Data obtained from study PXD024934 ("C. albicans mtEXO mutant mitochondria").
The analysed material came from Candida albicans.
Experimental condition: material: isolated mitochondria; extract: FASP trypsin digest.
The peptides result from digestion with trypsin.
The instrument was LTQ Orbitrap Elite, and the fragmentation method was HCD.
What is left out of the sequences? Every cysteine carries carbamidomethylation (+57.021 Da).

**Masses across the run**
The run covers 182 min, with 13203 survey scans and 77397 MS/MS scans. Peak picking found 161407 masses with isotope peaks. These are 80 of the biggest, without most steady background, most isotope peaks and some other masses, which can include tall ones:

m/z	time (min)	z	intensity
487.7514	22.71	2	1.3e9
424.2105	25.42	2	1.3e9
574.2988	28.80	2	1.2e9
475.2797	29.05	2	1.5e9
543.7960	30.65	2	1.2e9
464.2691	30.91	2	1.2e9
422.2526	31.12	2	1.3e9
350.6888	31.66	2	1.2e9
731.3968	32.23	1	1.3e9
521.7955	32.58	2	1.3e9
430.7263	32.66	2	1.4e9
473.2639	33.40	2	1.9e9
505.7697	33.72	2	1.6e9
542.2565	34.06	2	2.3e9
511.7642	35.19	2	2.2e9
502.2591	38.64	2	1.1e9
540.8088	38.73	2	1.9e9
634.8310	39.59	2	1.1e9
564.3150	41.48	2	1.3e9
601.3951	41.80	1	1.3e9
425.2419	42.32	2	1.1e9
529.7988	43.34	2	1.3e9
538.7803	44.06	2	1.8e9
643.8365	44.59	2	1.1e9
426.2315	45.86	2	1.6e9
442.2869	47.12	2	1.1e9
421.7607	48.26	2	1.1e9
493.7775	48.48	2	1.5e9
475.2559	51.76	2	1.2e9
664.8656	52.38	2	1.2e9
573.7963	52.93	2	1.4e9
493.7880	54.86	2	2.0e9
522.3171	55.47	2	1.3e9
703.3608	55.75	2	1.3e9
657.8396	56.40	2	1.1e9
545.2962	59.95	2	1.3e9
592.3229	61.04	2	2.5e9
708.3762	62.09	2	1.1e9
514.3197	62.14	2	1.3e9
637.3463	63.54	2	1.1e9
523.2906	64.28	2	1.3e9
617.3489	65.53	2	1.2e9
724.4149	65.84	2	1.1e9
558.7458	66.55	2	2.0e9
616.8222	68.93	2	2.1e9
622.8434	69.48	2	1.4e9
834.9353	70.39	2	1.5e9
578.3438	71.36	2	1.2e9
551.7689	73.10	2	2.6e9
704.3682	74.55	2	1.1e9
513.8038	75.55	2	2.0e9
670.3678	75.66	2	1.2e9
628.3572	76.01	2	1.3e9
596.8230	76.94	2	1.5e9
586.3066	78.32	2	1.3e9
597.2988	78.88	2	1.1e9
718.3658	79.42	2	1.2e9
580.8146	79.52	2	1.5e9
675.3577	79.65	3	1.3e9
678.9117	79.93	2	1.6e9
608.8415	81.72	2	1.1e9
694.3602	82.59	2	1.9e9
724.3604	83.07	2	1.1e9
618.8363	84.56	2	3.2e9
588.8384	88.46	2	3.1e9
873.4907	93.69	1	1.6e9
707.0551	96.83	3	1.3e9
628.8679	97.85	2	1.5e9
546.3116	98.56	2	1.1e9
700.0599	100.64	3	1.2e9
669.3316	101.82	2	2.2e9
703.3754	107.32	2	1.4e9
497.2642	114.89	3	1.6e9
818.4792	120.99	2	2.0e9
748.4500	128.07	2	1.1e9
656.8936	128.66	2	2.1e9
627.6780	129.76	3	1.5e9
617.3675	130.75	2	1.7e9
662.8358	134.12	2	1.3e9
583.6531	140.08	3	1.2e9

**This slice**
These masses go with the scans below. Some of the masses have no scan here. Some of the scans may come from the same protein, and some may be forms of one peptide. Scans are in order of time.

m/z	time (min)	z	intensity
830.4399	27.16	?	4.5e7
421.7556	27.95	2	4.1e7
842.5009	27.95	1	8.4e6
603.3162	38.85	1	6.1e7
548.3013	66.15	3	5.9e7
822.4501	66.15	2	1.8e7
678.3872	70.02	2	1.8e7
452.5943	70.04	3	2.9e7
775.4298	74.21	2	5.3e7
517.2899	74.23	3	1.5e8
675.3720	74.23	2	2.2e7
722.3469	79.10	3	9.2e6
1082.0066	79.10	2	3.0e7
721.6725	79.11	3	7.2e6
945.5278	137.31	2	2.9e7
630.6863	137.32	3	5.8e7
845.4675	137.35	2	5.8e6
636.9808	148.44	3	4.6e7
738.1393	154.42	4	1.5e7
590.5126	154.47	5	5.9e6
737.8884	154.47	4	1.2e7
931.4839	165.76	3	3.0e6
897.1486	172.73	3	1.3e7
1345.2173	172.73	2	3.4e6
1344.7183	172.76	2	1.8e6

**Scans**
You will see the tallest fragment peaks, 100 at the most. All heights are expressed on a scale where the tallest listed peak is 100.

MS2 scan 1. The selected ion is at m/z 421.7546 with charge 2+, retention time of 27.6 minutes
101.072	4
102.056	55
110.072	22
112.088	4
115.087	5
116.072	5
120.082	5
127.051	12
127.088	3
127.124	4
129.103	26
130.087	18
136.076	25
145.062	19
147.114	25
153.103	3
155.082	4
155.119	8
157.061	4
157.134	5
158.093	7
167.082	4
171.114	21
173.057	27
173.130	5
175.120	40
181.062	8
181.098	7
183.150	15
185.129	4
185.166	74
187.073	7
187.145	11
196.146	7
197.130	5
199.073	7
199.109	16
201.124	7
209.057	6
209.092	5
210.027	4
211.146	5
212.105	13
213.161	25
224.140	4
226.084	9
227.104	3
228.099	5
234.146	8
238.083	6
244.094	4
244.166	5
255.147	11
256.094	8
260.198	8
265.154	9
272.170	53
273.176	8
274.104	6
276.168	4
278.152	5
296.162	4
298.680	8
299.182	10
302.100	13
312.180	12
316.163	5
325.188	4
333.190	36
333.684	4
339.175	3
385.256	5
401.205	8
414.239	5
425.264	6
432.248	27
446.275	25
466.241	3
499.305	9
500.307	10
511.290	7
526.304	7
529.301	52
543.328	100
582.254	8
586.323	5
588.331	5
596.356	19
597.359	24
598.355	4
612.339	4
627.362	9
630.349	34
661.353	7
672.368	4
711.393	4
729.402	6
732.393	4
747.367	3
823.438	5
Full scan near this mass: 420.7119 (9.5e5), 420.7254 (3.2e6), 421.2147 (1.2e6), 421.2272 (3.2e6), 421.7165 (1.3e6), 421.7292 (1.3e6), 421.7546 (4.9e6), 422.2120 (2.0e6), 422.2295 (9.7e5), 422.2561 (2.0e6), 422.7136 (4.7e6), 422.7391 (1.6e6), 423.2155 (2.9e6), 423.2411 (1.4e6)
Match: LVTPPTSK - very high
Annotation: y1 at 147.114, y2 at 234.146, y4 at 432.248, y5 at 529.301, y5^2 at 265.154, y6 at 630.349, b2 at 213.161, y1-H2O at 129.103, y1-NH3 at 130.087, y4-H2O at 414.239, y5-H2O at 511.290, y6-H2O at 612.339, a2 at 185.166, int. TPP-H2O at 278.152, int. TPP at 296.162

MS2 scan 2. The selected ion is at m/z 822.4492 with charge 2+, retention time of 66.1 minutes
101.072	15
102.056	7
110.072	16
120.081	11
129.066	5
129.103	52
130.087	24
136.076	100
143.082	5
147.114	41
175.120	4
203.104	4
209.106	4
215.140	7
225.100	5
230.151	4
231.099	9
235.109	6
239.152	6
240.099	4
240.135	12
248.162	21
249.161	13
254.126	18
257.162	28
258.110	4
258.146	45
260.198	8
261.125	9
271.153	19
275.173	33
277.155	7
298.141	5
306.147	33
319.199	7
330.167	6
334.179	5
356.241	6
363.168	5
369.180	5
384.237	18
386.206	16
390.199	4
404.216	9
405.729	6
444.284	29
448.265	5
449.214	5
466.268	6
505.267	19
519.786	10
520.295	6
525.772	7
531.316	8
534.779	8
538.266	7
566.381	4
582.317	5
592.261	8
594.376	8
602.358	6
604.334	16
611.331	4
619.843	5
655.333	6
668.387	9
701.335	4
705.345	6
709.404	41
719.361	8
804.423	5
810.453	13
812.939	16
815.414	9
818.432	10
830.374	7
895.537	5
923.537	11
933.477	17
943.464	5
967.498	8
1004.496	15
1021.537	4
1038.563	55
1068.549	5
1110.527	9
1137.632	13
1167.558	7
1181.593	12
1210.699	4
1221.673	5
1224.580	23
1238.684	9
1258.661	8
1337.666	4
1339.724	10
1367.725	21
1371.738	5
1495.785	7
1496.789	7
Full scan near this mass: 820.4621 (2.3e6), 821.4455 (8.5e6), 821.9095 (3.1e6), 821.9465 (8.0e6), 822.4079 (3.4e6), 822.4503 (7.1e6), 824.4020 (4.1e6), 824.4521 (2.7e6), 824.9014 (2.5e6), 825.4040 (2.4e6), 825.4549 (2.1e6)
Match: NRIPIDTIDVTEQK at M+2 - very high
Annotation: y1 at 147.114, y2 at 275.173, y3 at 404.216, y4 at 505.267, y5 at 604.334, y6 at 719.361, y11 at 1258.661, y12 at 1371.738, b2 at 271.153, b3 at 384.237, b5 at 594.376, b6 at 709.404, b7 at 810.453, b7^2 at 405.729, b8 at 923.537, b9 at 1038.563, b9^2 at 519.786, b10 at 1137.632, b11 at 1238.684, b11^2 at 619.843, b12 at 1367.725, b13 at 1495.785, y1-H2O at 129.103, y1-NH3 at 130.087, y2-H2O at 257.162, y2-NH3 at 258.146, y3-H2O at 386.206, y7-NH3 at 815.414, b2-NH3 at 254.126, b9-NH3 at 1021.537, b11-NH3^2 at 611.331, a3 at 356.241, a5 at 566.381, a8 at 895.537, a12 at 1339.724, precursor-NH3^2 at 812.939, int. TE-CO at 203.104, int. TI at 215.140, int. TE at 231.099, int. EQ-H2O at 240.099, int. EQ at 258.110, int. IDT at 330.167, int. PIDTID at 655.333, immonium Q at 101.072, immonium E at 102.056, b13 M+1 at 1496.789

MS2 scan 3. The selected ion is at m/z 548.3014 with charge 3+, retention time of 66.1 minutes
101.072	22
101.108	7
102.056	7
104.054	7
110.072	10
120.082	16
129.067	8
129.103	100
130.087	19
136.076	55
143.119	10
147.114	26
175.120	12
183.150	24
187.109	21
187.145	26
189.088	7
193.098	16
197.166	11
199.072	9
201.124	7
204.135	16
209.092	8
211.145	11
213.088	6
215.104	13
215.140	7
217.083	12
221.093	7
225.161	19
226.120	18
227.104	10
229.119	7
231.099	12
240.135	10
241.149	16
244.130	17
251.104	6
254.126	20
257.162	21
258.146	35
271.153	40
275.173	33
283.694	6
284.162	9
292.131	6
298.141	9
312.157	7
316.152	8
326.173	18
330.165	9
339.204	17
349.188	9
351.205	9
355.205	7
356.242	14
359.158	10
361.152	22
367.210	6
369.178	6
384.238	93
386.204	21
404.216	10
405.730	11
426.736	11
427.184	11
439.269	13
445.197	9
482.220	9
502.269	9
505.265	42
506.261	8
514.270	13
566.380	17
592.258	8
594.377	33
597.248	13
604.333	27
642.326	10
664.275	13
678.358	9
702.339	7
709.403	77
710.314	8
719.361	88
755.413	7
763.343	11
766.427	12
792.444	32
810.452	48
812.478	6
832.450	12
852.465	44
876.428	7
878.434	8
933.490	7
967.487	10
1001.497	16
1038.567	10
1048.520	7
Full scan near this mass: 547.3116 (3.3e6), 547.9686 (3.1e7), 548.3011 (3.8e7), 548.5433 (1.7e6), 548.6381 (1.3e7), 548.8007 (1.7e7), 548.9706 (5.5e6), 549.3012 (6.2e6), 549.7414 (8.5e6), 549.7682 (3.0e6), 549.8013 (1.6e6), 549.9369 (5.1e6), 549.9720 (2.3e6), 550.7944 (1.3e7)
Match: NRIPIDTIDVTEQK at M+1 - very high
Annotation: y1 at 147.114, y2 at 275.173, y3 at 404.216, y4 at 505.265, y5 at 604.333, y6 at 719.361, y7 at 832.450, y8 at 933.490, y9 at 1048.520, b2 at 271.153, b3 at 384.238, b4^2 at 241.149, b5 at 594.377, b6 at 709.403, b6^2 at 355.205, b7 at 810.452, b7^2 at 405.730, b9 at 1038.567, y1-H2O at 129.103, y1-NH3 at 130.087, y2-H2O at 257.162, y2-NH3 at 258.146, y3-H2O at 386.204, y4-H2O^2 at 244.130, y6-NH3 at 702.339, b2-NH3 at 254.126, b3-NH3 at 367.210, b7-H2O at 792.444, a3 at 356.242, a5 at 566.380, int. IP-CO at 183.150, int. DV-CO at 187.109, int. TI-CO at 187.145, int. DT-CO at 189.088, int. DT-H2O at 199.072, int. VT at 201.124, int. IP at 211.145, int. TE-H2O at 213.088, int. DV at 215.104, int. TI at 215.140, int. DT at 217.083, int. ID at 229.119, int. TE at 231.099, int. DVT-H2O at 298.141, int. IDT-H2O at 312.157, int. DVT at 316.152, int. PID at 326.173, int. IDT at 330.165, int. TEQ at 359.158, int. DTID at 445.197, immonium Q at 101.072, immonium K at 101.108, immonium E at 102.056

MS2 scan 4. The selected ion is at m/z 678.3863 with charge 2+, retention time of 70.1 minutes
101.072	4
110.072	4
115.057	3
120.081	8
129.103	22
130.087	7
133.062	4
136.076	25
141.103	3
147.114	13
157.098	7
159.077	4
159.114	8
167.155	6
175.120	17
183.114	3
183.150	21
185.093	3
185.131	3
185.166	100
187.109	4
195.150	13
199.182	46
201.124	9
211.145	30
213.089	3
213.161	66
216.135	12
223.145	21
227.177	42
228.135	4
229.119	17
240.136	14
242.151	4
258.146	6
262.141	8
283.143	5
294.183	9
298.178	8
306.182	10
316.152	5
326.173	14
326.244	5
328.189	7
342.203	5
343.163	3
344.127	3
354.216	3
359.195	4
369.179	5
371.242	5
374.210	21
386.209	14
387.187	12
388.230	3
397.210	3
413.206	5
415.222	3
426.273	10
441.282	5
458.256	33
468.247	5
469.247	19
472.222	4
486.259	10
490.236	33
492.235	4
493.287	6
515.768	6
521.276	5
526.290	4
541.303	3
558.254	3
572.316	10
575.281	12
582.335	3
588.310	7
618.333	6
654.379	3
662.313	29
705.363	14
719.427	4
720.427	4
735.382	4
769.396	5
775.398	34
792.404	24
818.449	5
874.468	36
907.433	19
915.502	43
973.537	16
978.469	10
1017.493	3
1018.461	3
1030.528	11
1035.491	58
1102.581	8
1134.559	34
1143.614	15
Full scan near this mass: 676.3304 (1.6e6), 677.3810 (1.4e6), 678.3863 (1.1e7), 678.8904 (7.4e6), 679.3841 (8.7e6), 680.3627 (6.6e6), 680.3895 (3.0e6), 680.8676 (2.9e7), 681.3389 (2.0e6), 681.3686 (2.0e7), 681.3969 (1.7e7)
Match: VILDPLSKPMDK - very high
Annotation: y1 at 147.114, y2 at 262.141, y4 at 490.236, y5 at 618.333, y6 at 705.363, y7 at 818.449, y8 at 915.502, y8^2 at 458.256, y9 at 1030.528, y9^2 at 515.768, y10 at 1143.614, y10^2 at 572.316, b2 at 213.161, b3 at 326.244, y1-H2O at 129.103, y1-NH3 at 130.087, y4-H2O at 472.222, b2-H2O at 195.150, b7-H2O at 720.427, a2 at 185.166, int. PLS at 298.178, int. LDP at 326.173, int. ILD at 342.203, int. PMD at 344.127, int. DPLS at 413.206, int. PLSK at 426.273

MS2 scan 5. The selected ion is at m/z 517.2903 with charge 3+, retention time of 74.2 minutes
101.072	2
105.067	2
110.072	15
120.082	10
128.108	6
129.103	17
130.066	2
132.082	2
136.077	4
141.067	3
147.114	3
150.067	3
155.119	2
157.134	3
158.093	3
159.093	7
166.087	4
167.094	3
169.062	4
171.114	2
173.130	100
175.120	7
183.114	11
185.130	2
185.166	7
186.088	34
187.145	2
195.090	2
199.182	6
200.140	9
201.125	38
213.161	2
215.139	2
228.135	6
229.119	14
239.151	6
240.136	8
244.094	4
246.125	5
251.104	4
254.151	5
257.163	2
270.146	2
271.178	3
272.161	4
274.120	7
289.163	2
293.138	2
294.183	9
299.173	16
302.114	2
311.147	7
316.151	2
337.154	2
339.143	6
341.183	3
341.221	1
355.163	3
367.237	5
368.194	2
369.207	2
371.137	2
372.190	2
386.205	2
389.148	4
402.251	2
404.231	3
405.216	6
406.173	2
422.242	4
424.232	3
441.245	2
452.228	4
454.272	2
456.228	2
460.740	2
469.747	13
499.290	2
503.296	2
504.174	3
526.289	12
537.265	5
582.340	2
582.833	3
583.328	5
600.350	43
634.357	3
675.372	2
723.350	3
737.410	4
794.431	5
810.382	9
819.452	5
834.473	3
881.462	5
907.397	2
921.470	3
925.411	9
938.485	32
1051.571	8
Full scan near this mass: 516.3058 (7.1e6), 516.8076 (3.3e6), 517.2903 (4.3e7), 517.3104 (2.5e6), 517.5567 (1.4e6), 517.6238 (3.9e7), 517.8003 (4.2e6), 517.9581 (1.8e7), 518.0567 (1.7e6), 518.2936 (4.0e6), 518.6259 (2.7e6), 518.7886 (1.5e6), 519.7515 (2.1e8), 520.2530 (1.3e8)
Match: SIANLIGSGHPTLNR - very high
Annotation: y1 at 175.120, y2 at 289.163, y3 at 402.251, y4 at 503.296, y5 at 600.350, y6 at 737.410, y6^2 at 369.207, y7 at 794.431, y8 at 881.462, y9 at 938.485, y9^2 at 469.747, y10 at 1051.571, y10^2 at 526.289, y11^2 at 582.833, y13^2 at 675.372, b2 at 201.125, b3 at 272.161, b4 at 386.205, b5 at 499.290, y1-NH3 at 158.093, y5-H2O at 582.340, y5-NH3 at 583.328, y9-H2O^2 at 460.740, b2-H2O at 183.114, b3-H2O at 254.151, b4-H2O at 368.194, a2 at 173.130, int. IA-CO at 157.134, int. GH-CO at 167.094, int. IG at 171.114, int. IA at 185.130, int. AN at 186.088, int. TL-CO at 187.145, int. GH at 195.090, int. NL-CO at 200.140, int. TL at 215.139, int. NL at 228.135, int. IAN at 299.173, int. GSGH at 339.143, int. NLI at 341.221, immonium H at 110.072

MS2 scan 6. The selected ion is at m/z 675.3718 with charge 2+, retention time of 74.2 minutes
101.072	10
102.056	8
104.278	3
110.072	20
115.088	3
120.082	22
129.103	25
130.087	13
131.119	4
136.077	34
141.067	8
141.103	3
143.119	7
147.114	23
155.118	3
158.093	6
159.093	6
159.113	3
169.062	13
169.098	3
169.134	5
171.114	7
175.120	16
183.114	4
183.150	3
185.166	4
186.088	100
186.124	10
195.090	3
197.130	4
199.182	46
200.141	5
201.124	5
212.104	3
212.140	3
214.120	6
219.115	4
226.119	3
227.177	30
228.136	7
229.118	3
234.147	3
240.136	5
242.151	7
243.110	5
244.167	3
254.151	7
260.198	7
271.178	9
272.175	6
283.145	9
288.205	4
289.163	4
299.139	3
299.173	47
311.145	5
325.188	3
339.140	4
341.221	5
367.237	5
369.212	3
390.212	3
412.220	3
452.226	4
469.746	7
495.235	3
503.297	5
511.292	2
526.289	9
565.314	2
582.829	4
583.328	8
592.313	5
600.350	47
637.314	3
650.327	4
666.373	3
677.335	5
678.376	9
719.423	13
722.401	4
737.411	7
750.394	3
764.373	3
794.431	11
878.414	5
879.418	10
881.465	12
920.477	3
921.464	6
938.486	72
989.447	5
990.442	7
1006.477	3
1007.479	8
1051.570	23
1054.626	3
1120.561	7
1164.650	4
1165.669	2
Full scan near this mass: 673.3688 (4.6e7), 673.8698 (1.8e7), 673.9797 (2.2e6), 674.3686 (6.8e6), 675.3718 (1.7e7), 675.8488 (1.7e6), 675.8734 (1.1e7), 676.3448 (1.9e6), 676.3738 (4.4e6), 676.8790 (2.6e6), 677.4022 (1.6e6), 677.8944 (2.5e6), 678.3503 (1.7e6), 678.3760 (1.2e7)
Compared with scan 5, the neutral mass is about 200.12 Da lighter. The two peak together, so the shorter may have broken off the longer in the ion source. Shared peaks include that scan's y6^2, y7, y8, y9, y9^2, y10, y10^2 and y11^2. Moved by the same mass: scan 5's b4 to 186.088 (b2 here), b5 to 299.173 (b3 here).
Match: ANLIGSGHPTLNR - very high
Annotation: y1 at 175.120, y2 at 289.163, y4 at 503.297, y5 at 600.350, y6 at 737.411, y6^2 at 369.212, y7 at 794.431, y8 at 881.465, y9 at 938.486, y9^2 at 469.746, y10 at 1051.570, y10^2 at 526.289, y11 at 1164.650, y11^2 at 582.829, b2 at 186.088, b3 at 299.173, b8 at 750.394, y5-NH3 at 583.328, y9-H2O at 920.477, y9-NH3 at 921.464, b2-NH3 at 169.062, a2 at 158.093, a3 at 271.178, a8 at 722.401, precursor-H2O^2 at 666.373, int. IG-CO at 143.119, int. IG at 171.114, int. GH at 195.090, int. LI-CO at 199.182, int. NL-CO at 200.141, int. LI at 227.177, int. NL at 228.136, int. GSGH at 339.140, int. NLI at 341.221, immonium H at 110.072

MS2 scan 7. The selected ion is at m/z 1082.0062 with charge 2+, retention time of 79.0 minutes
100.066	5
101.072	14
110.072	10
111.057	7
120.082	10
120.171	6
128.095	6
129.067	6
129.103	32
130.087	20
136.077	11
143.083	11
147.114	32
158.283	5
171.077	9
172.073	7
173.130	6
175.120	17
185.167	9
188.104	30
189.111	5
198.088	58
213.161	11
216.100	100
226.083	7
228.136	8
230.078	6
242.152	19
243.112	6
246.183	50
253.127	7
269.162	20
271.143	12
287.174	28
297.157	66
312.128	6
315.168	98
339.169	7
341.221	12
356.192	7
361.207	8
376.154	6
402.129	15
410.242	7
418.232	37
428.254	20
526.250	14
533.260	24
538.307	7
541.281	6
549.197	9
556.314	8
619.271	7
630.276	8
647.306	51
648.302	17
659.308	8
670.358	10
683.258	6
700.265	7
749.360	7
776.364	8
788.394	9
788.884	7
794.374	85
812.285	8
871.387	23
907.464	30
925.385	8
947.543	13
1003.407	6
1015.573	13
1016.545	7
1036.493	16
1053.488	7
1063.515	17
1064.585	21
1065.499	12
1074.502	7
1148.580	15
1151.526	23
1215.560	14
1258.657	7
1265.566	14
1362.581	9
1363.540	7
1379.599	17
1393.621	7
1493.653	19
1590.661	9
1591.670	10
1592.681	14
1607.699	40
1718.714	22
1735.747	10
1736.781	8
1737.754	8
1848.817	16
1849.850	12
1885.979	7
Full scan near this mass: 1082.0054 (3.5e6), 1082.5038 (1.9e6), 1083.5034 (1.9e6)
Match: NTVLQNNNNDEIFNDGDVK - very high
Annotation: y1 at 147.114, y2 at 246.183, y3 at 361.207, y4 at 418.232, y5 at 533.260, y6 at 647.306, y7 at 794.374, y8 at 907.464, y9 at 1036.493, y10 at 1151.526, y11 at 1265.566, y12 at 1379.599, y13 at 1493.653, y14 at 1607.699, y15 at 1735.747, y16 at 1848.817, b2 at 216.100, b3 at 315.168, b4 at 428.254, b5 at 556.314, b6 at 670.358, y1-H2O at 129.103, y1-NH3 at 130.087, y6-NH3 at 630.276, y7-H2O at 776.364, y12-NH3 at 1362.581, y14-NH3 at 1590.661, y15-NH3 at 1718.714, b2-H2O at 198.088, b3-H2O at 297.157, b4-H2O at 410.242, b5-H2O at 538.307, a2 at 188.104, a3 at 287.174, int. VL-CO at 185.167, int. VL at 213.161, int. ND at 230.078, int. LQ at 242.152, int. QN at 243.112, int. VLQ at 341.221, int. NDGD at 402.129, immonium Q at 101.072, immonium F at 120.082, y14-NH3 M+1 at 1591.670, y14-NH3 M+2 at 1592.681

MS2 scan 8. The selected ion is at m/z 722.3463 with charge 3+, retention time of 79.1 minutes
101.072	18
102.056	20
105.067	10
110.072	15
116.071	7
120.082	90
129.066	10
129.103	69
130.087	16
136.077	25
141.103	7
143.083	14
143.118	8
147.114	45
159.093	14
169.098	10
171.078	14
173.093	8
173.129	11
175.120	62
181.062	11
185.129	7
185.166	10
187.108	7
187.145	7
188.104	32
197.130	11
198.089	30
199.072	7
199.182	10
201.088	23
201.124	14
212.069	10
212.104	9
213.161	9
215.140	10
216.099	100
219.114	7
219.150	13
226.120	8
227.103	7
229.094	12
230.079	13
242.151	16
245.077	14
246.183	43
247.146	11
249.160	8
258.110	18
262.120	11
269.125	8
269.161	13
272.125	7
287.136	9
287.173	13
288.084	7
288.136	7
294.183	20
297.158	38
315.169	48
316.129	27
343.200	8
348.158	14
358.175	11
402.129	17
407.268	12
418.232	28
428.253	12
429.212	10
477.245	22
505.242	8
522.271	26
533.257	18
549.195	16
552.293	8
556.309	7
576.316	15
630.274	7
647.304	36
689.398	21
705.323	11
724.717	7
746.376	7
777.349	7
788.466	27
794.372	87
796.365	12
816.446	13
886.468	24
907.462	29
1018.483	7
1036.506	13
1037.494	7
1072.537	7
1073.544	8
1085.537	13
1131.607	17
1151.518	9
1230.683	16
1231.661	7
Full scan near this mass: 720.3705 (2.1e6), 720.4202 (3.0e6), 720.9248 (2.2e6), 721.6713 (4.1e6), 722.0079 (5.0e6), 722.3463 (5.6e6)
Match: NTVLQNNNNDEIFNDGDVK at M+2 - high
Annotation: y1 at 147.114, y2 at 246.183, y4 at 418.232, y5 at 533.257, y6 at 647.304, y7 at 794.372, y8 at 907.462, y9 at 1036.506, b2 at 216.099, b3 at 315.169, b4 at 428.253, b5 at 556.309, y1-H2O at 129.103, y1-NH3 at 130.087, y3-H2O at 343.200, y6-NH3 at 630.274, y7-NH3 at 777.349, y9-H2O at 1018.483, b2-H2O at 198.089, b2-NH3 at 199.072, b3-H2O at 297.158, a2 at 188.104, a3 at 287.173, int. TV-CO at 173.129, int. VL-CO at 185.166, int. TV at 201.124, int. VL at 213.161, int. NN at 229.094, int. ND at 230.079, int. LQ at 242.151, int. DE at 245.077, int. FN at 262.120, int. GDV at 272.125, int. DGD at 288.084, int. NDGD at 402.129, immonium Q at 101.072, immonium E at 102.056, immonium F at 120.082

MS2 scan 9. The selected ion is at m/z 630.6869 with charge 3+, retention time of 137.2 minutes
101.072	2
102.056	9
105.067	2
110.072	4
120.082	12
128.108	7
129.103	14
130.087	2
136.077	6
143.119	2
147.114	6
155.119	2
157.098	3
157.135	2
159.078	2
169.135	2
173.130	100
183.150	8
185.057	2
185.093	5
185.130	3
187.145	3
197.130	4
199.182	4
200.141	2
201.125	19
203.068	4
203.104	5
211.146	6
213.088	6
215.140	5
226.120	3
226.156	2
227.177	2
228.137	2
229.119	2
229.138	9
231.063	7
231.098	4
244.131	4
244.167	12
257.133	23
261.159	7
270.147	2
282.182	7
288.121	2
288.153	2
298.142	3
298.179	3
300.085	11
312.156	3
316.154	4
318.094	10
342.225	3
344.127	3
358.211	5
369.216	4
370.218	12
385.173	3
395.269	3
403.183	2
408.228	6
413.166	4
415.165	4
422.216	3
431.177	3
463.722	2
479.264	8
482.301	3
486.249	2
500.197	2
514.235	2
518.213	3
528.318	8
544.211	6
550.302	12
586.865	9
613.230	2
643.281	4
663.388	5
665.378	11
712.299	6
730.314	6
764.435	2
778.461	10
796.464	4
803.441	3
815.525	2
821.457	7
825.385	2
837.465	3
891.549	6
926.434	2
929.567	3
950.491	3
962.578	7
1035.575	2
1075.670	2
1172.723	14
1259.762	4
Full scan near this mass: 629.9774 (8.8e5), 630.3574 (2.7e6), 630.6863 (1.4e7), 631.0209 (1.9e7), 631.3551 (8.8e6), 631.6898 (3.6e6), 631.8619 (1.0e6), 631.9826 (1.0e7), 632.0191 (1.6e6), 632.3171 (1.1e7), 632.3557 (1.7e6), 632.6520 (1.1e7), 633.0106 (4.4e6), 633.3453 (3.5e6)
Match: SIDDSLSPLAILHGINPK - very high
Annotation: y1 at 147.114, y2 at 244.167, y3 at 358.211, y5 at 528.318, y6 at 665.378, y7 at 778.461, y8 at 891.549, y9 at 962.578, y10 at 1075.670, y11 at 1172.723, y11^2 at 586.865, y12 at 1259.762, b2 at 201.125, b3 at 316.154, b4 at 431.177, b5 at 518.213, y1-H2O at 129.103, y1-NH3 at 130.087, y2-H2O at 226.156, b3-H2O at 298.142, b4-H2O at 413.166, b5-H2O at 500.197, a2 at 173.130, a4 at 403.183, int. SP-CO at 157.098, int. LA-CO at 157.135, int. PL-CO at 183.150, int. DS-H2O at 185.057, int. SP at 185.093, int. LA at 185.130, int. IL-CO at 199.182, int. IN-CO at 200.141, int. DS at 203.068, int. PL at 211.146, int. IL at 227.177, int. IN at 228.137, int. ID at 229.119, int. DD at 231.063, int. PLA at 282.182, int. LSP at 298.179, int. DDS-H2O at 300.085, int. DDS at 318.094, int. SPLA at 369.216, int. PLAI at 395.269, int. HGIN at 422.216, immonium H at 110.072

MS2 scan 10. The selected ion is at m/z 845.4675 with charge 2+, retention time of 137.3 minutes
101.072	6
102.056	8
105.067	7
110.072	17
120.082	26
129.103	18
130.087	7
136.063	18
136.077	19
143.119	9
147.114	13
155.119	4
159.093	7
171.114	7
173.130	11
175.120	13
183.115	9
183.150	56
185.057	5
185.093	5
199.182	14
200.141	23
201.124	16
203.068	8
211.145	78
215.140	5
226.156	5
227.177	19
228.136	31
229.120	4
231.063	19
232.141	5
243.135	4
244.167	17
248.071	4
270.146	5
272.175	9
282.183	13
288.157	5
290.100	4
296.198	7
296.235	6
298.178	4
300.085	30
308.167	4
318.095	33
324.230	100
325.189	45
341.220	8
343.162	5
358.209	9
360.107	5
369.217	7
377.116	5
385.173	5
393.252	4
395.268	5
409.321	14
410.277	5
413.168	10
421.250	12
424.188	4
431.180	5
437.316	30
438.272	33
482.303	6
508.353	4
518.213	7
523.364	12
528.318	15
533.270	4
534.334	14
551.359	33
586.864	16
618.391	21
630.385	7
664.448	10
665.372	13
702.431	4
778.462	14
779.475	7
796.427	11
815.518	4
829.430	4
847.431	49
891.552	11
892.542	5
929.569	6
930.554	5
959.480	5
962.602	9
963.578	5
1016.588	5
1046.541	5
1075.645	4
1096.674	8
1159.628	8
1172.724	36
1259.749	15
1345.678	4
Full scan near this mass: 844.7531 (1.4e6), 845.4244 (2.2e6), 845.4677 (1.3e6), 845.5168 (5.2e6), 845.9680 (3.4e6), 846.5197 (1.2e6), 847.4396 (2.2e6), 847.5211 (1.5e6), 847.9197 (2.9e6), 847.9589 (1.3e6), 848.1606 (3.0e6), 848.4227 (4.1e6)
Compared with scan 9, the neutral mass is about 200.12 Da lighter. The two peak together, so the shorter may have broken off the longer in the ion source. Recurring here: scan 9's y3, y5, y6, y7, y8, y11, y11^2 and y12. Moved by the same mass: that scan's b4 to 231.063 (b2 here), b5 to 318.095 (b3 here).
Match: DDSLSPLAILHGINPK - very high
Annotation: y1 at 147.114, y2 at 244.167, y3 at 358.209, y5 at 528.318, y6 at 665.372, y7 at 778.462, y8 at 891.552, y11 at 1172.724, y11^2 at 586.864, y12 at 1259.749, y12^2 at 630.385, b2 at 231.063, b3 at 318.095, b4 at 431.180, b5 at 518.213, y1-H2O at 129.103, y1-NH3 at 130.087, y2-H2O at 226.156, b3-H2O at 300.085, b4-H2O at 413.168, a2 at 203.068, a3 at 290.100, int. SLS-H2O at 270.146, int. PLA at 282.183, int. SLS at 288.157, int. LSP at 298.178, int. INP at 325.189, int. SPLA at 369.217, int. PLAI at 395.268, int. PLAIL at 508.353, immonium H at 110.072

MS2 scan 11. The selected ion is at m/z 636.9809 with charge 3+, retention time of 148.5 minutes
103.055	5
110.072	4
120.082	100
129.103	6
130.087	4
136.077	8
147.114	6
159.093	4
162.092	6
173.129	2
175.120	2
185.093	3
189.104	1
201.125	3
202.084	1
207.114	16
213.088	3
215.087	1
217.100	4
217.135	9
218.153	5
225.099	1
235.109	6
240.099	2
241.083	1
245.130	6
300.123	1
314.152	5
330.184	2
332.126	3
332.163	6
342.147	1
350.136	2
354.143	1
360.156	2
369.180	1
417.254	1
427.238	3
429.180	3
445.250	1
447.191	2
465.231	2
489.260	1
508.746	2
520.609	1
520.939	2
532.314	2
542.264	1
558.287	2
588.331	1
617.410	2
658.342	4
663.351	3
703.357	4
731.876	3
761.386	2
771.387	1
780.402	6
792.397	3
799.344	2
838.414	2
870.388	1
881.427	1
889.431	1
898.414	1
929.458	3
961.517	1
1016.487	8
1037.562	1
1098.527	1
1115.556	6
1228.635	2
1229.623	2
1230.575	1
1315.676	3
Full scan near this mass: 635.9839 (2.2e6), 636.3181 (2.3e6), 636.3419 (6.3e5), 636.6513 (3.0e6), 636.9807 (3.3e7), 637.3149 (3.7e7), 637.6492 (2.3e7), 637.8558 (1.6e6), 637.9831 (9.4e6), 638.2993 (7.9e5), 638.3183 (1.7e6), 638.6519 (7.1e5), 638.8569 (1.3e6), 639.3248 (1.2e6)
Match: FSDPFSIVSHEMSNLAK - very high
Annotation: y1 at 147.114, y2 at 218.153, y5 at 532.314, y6 at 663.351, y7 at 792.397, y8 at 929.458, y8^2 at 465.231, y9 at 1016.487, y9^2 at 508.746, y10 at 1115.556, y10^2 at 558.287, y11 at 1228.635, y12 at 1315.676, y12^2 at 658.342, y13^2 at 731.876, y14^2 at 780.402, y16^2 at 881.427, b2 at 235.109, b3 at 350.136, b4 at 447.191, y1-H2O at 129.103, y1-NH3 at 130.087, y2-NH3 at 201.125, y10-NH3 at 1098.527, b2-H2O at 217.100, b3-H2O at 332.126, b4-H2O at 429.180, a2 at 207.114, int. DP-CO at 185.093, int. SN at 202.084, int. DP at 213.088, int. PF-CO at 217.135, int. SH at 225.099, int. PF at 245.130, int. SDP at 300.123, int. PFS-H2O at 314.152, int. PFS at 332.163, int. SHE at 354.143, int. DPF at 360.156, int. PFSI at 445.250, immonium H at 110.072, immonium F at 120.082

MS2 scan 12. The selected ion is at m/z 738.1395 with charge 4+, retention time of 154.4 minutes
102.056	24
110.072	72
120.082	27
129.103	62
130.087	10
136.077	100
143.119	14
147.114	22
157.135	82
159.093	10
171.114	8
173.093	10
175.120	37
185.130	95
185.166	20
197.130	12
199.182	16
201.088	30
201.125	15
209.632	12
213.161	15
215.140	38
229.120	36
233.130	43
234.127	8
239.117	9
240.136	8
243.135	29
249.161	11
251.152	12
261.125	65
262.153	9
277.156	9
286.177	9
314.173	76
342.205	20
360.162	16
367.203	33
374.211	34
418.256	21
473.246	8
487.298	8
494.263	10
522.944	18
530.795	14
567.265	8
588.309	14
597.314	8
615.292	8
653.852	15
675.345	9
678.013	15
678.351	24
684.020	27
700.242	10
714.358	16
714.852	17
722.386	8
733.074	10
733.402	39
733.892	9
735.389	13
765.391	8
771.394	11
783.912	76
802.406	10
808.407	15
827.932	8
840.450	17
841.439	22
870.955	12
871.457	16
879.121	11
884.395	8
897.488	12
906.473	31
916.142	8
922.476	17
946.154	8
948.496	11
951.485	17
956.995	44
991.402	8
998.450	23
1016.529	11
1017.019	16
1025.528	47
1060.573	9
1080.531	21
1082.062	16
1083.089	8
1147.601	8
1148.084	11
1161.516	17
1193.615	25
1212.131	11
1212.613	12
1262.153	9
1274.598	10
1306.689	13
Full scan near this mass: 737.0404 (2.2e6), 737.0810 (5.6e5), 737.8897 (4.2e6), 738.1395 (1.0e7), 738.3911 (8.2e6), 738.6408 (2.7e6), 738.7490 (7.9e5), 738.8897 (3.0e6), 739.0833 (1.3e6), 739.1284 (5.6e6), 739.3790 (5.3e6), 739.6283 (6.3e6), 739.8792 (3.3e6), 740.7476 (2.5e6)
Match: LAEIVEMIHTASLLHDDVIDLSDSRR at M+1 - very high
Annotation: y1 at 175.120, y3 at 418.256, y3^2 at 209.632, y6 at 733.402, y6^2 at 367.203, y9 at 1060.573, y9^2 at 530.795, y10^2 at 588.309, y12^2 at 714.358, y15^2 at 870.955, y16^2 at 906.473, y17^2 at 956.995, y18^2 at 1025.528, y18^3 at 684.020, y19^2 at 1082.062, y20^2 at 1147.601, y20^3 at 765.391, y21^3 at 808.407, y22^3 at 841.439, y23^3 at 879.121, b2 at 185.130, b3 at 314.173, y18-H2O^2 at 1016.529, y18-NH3^2 at 1017.019, a2 at 157.135, a3 at 286.177, int. EIV at 342.205, int. VEM at 360.162, int. IVEM at 473.246, immonium E at 102.056, immonium H at 110.072, y15^2 M+1 at 871.457

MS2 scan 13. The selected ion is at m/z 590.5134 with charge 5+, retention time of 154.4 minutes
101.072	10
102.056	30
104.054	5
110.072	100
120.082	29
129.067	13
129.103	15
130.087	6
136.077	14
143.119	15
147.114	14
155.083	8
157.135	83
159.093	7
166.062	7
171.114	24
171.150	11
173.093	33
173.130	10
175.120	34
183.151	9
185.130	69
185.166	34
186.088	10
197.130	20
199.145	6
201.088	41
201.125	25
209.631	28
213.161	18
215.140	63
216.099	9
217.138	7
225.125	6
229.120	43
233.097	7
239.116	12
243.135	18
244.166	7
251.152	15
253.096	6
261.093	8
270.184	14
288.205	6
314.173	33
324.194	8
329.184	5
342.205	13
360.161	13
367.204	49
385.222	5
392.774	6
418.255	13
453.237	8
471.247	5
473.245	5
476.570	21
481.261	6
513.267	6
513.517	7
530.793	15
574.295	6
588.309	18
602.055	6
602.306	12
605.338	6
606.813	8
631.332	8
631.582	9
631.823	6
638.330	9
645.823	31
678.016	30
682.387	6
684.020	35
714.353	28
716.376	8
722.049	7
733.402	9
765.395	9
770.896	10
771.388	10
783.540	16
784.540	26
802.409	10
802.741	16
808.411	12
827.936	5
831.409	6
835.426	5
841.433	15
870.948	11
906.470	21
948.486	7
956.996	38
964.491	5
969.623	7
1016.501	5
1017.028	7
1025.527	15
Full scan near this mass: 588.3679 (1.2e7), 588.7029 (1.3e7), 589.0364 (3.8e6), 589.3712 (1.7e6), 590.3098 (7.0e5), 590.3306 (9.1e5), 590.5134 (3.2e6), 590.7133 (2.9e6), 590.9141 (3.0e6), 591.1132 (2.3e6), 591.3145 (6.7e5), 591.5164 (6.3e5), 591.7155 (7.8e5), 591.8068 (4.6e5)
Match: LAEIVEMIHTASLLHDDVIDLSDSRR - very high
Annotation: y1 at 175.120, y3 at 418.255, y3^2 at 209.631, y6 at 733.402, y6^2 at 367.204, y8^2 at 481.261, y9^2 at 530.793, y10^2 at 588.309, y11^2 at 645.823, y12^2 at 714.353, y12^3 at 476.570, y13^2 at 770.896, y15^2 at 870.948, y16^2 at 906.470, y17^2 at 956.996, y17^3 at 638.330, y18^2 at 1025.527, y18^3 at 684.020, y20^3 at 765.395, y21^3 at 808.411, y22^3 at 841.433, b2 at 185.130, b3 at 314.173, y5-H2O at 602.306, y6-NH3 at 716.376, y7-NH3 at 831.409, y17-NH3^2 at 948.486, a2 at 157.135, int. TA-H2O at 155.083, int. TA at 173.093, int. SL-CO at 173.130, int. IV-CO at 185.166, int. AE at 201.088, int. SL at 201.125, int. IV at 213.161, int. EI-CO at 215.140, int. EI-H2O at 225.125, int. VE at 229.120, int. EM-CO at 233.097, int. HT at 239.116, int. EI at 243.135, int. IH at 251.152, int. HD at 253.096, int. EM at 261.093, int. EIV-H2O at 324.194, int. EIV at 342.205, int. VEM at 360.161, int. EIVE at 471.247, int. IVEM at 473.245, immonium E at 102.056, immonium M at 104.054, immonium H at 110.072

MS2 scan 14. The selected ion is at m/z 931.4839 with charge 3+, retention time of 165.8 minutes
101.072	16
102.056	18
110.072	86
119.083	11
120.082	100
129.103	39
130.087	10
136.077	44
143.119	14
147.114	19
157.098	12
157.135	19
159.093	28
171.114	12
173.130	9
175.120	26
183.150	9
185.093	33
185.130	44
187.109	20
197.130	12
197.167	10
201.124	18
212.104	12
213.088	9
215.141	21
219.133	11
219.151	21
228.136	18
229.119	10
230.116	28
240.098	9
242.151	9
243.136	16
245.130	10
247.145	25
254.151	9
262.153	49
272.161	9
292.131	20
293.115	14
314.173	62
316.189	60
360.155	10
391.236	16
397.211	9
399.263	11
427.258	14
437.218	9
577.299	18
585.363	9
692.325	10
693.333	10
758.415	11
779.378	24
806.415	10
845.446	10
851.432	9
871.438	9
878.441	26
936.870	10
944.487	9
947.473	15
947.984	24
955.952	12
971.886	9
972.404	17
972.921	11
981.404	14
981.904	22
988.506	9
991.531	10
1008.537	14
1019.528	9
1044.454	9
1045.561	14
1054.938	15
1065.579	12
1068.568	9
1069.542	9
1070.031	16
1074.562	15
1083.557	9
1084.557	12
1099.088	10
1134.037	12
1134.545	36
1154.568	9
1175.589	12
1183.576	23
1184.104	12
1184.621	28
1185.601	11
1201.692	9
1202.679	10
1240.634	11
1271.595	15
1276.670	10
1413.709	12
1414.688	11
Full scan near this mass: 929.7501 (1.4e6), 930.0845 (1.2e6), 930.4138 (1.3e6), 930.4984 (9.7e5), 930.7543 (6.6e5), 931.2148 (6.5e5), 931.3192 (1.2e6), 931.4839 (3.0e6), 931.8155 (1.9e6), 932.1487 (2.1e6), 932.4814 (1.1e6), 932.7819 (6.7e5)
Compared with scan 13, this peptide measures about 156.10 Da lighter. The peaks in common include that scan's b2, b3 and y1. Shifted by that mass, divided by the ion's charge: scan 13's y3 to 262.153 (y2 here), y6 to 577.299 (y5 here), y18^2 to 947.473 (y17^2 here).
Match: LAEIVEMIHTASLLHDDVIDLSDSR - very high
Annotation: y1 at 175.120, y2 at 262.153, y5 at 577.299, y6 at 692.325, y10 at 1134.545, y11 at 1271.595, y17^2 at 947.473, y19^2 at 1069.542, b2 at 185.130, b3 at 314.173, b4 at 427.258, y3-NH3 at 360.155, a2 at 157.135, a4 at 399.263, int. ASL-H2O at 254.151, int. ASL at 272.161, immonium E at 102.056, immonium H at 110.072

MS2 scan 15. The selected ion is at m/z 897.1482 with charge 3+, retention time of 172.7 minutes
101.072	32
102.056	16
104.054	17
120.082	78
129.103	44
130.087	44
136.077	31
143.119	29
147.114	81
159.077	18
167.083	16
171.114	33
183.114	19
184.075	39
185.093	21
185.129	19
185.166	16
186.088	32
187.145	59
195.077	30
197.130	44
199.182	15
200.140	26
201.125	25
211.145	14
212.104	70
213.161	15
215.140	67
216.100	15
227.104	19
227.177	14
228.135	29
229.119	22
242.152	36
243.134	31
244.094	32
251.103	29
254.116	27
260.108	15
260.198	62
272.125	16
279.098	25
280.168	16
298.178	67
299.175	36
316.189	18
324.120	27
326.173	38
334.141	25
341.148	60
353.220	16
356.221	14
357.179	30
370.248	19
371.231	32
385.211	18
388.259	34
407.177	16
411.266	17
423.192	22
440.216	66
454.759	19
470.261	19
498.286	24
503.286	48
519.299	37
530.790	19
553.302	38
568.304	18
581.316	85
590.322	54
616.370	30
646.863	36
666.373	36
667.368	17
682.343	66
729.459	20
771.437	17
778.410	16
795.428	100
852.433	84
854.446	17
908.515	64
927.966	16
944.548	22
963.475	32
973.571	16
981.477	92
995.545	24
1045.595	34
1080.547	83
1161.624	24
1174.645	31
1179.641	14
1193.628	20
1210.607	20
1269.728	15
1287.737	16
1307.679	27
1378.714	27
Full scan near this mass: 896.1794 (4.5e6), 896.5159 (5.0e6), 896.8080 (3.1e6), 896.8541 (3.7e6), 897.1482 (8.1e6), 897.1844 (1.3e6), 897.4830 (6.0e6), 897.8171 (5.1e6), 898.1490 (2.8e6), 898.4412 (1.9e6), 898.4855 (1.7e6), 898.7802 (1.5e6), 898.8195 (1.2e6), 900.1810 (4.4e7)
Match: NPEVIELLSTTIANLVEGEFMQLK at M+1 - very high
Annotation: y1 at 147.114, y2 at 260.198, y3 at 388.259, y4 at 519.299, y5 at 666.373, y7 at 852.433, y8 at 981.477, y9 at 1080.547, y10 at 1193.628, y11 at 1307.679, y12 at 1378.714, y21^2 at 1174.645, b2 at 212.104, b3 at 341.148, b4 at 440.216, b5 at 553.302, b6 at 682.343, b7 at 795.428, b8 at 908.515, b9 at 995.545, y1-H2O at 129.103, y1-NH3 at 130.087, y3-H2O at 370.248, y3-NH3 at 371.231, y8-H2O at 963.475, b2-NH3 at 195.077, b3-NH3 at 324.120, b4-NH3 at 423.192, b7-NH3 at 778.410, b11-H2O at 1179.641, int. LS-H2O at 183.114, int. IA at 185.129, int. VI-CO at 185.166, int. AN at 186.088, int. TI-CO at 187.145, int. TI-H2O at 197.130, int. LL-CO at 199.182, int. NL-CO at 200.140, int. LS at 201.125, int. VI at 213.161, int. TI at 215.140, int. PE at 227.104, int. LL at 227.177, int. NL at 228.135, int. EV at 229.119, int. QL at 242.152, int. IE at 243.134, int. MQ at 260.108, int. TTI-H2O at 298.178, int. IAN at 299.175, int. TTI at 316.189, int. PEV at 326.173, int. GEF at 334.141, int. IEL at 356.221, int. FMQ at 407.177, int. PEVIE at 568.304, immonium Q at 101.072, immonium E at 102.056, immonium M at 104.054, immonium F at 120.082

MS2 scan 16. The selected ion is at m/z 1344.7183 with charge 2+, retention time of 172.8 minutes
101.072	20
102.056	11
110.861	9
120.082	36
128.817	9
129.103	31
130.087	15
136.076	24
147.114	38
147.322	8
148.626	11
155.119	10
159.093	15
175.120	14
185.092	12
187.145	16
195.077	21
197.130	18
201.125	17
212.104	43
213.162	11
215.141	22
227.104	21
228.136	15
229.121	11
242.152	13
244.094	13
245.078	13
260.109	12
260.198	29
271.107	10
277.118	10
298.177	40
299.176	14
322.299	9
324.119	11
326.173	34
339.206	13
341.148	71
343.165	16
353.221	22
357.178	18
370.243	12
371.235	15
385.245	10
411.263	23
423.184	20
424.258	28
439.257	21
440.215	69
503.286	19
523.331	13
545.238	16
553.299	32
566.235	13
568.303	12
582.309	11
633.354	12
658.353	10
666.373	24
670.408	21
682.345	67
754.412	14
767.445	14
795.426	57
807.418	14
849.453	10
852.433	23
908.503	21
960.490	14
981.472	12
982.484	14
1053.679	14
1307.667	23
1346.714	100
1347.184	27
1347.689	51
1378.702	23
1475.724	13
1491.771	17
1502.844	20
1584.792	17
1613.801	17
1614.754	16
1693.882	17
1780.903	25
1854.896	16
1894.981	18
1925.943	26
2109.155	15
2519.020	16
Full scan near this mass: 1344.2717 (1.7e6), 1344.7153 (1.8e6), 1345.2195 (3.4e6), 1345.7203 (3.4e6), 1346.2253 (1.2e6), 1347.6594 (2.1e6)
Match: NPEVIELLSTTIANLVEGEFMQLK - very high
Annotation: y1 at 147.114, y2 at 260.198, y5 at 666.373, y7 at 852.433, y8 at 981.472, y11 at 1307.667, y12 at 1378.702, y13 at 1491.771, y15 at 1693.882, y16 at 1780.903, b2 at 212.104, b3 at 341.148, b4 at 440.215, b5 at 553.299, b6 at 682.345, b7 at 795.426, b8 at 908.503, y1-H2O at 129.103, y1-NH3 at 130.087, y3-H2O at 370.243, y3-NH3 at 371.235, b2-NH3 at 195.077, b3-NH3 at 324.119, b4-NH3 at 423.184, int. PEV at 326.173, int. PEVI at 439.257, int. PEVIE at 568.303, immonium Q at 101.072, immonium E at 102.056, immonium F at 120.082

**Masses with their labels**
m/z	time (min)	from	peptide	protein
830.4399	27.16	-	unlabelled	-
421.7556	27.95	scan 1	LVTPPTSK	Trans-hexaprenyltranstransferase (A0A1D8PRR4)
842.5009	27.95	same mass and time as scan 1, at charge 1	LVTPPTSK	Trans-hexaprenyltranstransferase (A0A1D8PRR4)
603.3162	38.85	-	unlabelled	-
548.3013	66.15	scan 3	NRIPIDTIDVTEQK at M+1	Trans-hexaprenyltranstransferase (A0A1D8PRR4)
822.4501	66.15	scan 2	NRIPIDTIDVTEQK at M+2	Trans-hexaprenyltranstransferase (A0A1D8PRR4)
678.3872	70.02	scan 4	VILDPLSKPMDK	Trans-hexaprenyltranstransferase (A0A1D8PRR4)
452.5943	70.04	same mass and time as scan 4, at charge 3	VILDPLSKPMDK	Trans-hexaprenyltranstransferase (A0A1D8PRR4)
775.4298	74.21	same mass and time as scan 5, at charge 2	SIANLIGSGHPTLNR	Trans-hexaprenyltranstransferase (A0A1D8PRR4)
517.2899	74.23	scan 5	SIANLIGSGHPTLNR	Trans-hexaprenyltranstransferase (A0A1D8PRR4)
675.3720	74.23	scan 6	ANLIGSGHPTLNR	Trans-hexaprenyltranstransferase (A0A1D8PRR4)
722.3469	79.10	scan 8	NTVLQNNNNDEIFNDGDVK at M+2	Trans-hexaprenyltranstransferase (A0A1D8PRR4)
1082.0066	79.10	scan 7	NTVLQNNNNDEIFNDGDVK	Trans-hexaprenyltranstransferase (A0A1D8PRR4)
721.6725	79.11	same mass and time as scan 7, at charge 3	NTVLQNNNNDEIFNDGDVK	Trans-hexaprenyltranstransferase (A0A1D8PRR4)
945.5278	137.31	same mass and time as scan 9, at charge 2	SIDDSLSPLAILHGINPK	Trans-hexaprenyltranstransferase (A0A1D8PRR4)
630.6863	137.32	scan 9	SIDDSLSPLAILHGINPK	Trans-hexaprenyltranstransferase (A0A1D8PRR4)
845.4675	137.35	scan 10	DDSLSPLAILHGINPK	Trans-hexaprenyltranstransferase (A0A1D8PRR4)
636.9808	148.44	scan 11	FSDPFSIVSHEMSNLAK	Trans-hexaprenyltranstransferase (A0A1D8PRR4)
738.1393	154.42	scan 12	LAEIVEMIHTASLLHDDVIDLSDSRR at M+1	Trans-hexaprenyltranstransferase (A0A1D8PRR4)
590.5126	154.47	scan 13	LAEIVEMIHTASLLHDDVIDLSDSRR	Trans-hexaprenyltranstransferase (A0A1D8PRR4)
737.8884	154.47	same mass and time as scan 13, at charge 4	LAEIVEMIHTASLLHDDVIDLSDSRR	Trans-hexaprenyltranstransferase (A0A1D8PRR4)
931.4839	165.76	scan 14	LAEIVEMIHTASLLHDDVIDLSDSR	Trans-hexaprenyltranstransferase (A0A1D8PRR4)
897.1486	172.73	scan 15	NPEVIELLSTTIANLVEGEFMQLK at M+1	Trans-hexaprenyltranstransferase (A0A1D8PRR4)
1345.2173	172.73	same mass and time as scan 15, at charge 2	NPEVIELLSTTIANLVEGEFMQLK at M+1	Trans-hexaprenyltranstransferase (A0A1D8PRR4)
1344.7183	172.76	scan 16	NPEVIELLSTTIANLVEGEFMQLK	Trans-hexaprenyltranstransferase (A0A1D8PRR4)

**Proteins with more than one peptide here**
- Scans 1, 2, 3, 4, 5, 6, 7, 8, 9, 10, 11, 12, 13, 14, 15 and 16: 12 peptides of Trans-hexaprenyltranstransferase (CAALFM_CR00570WA, A0A1D8PRR4). These scans cover residues 39-78, 112-125, 142-171, 200-225 and 259-301 of its 510 residues.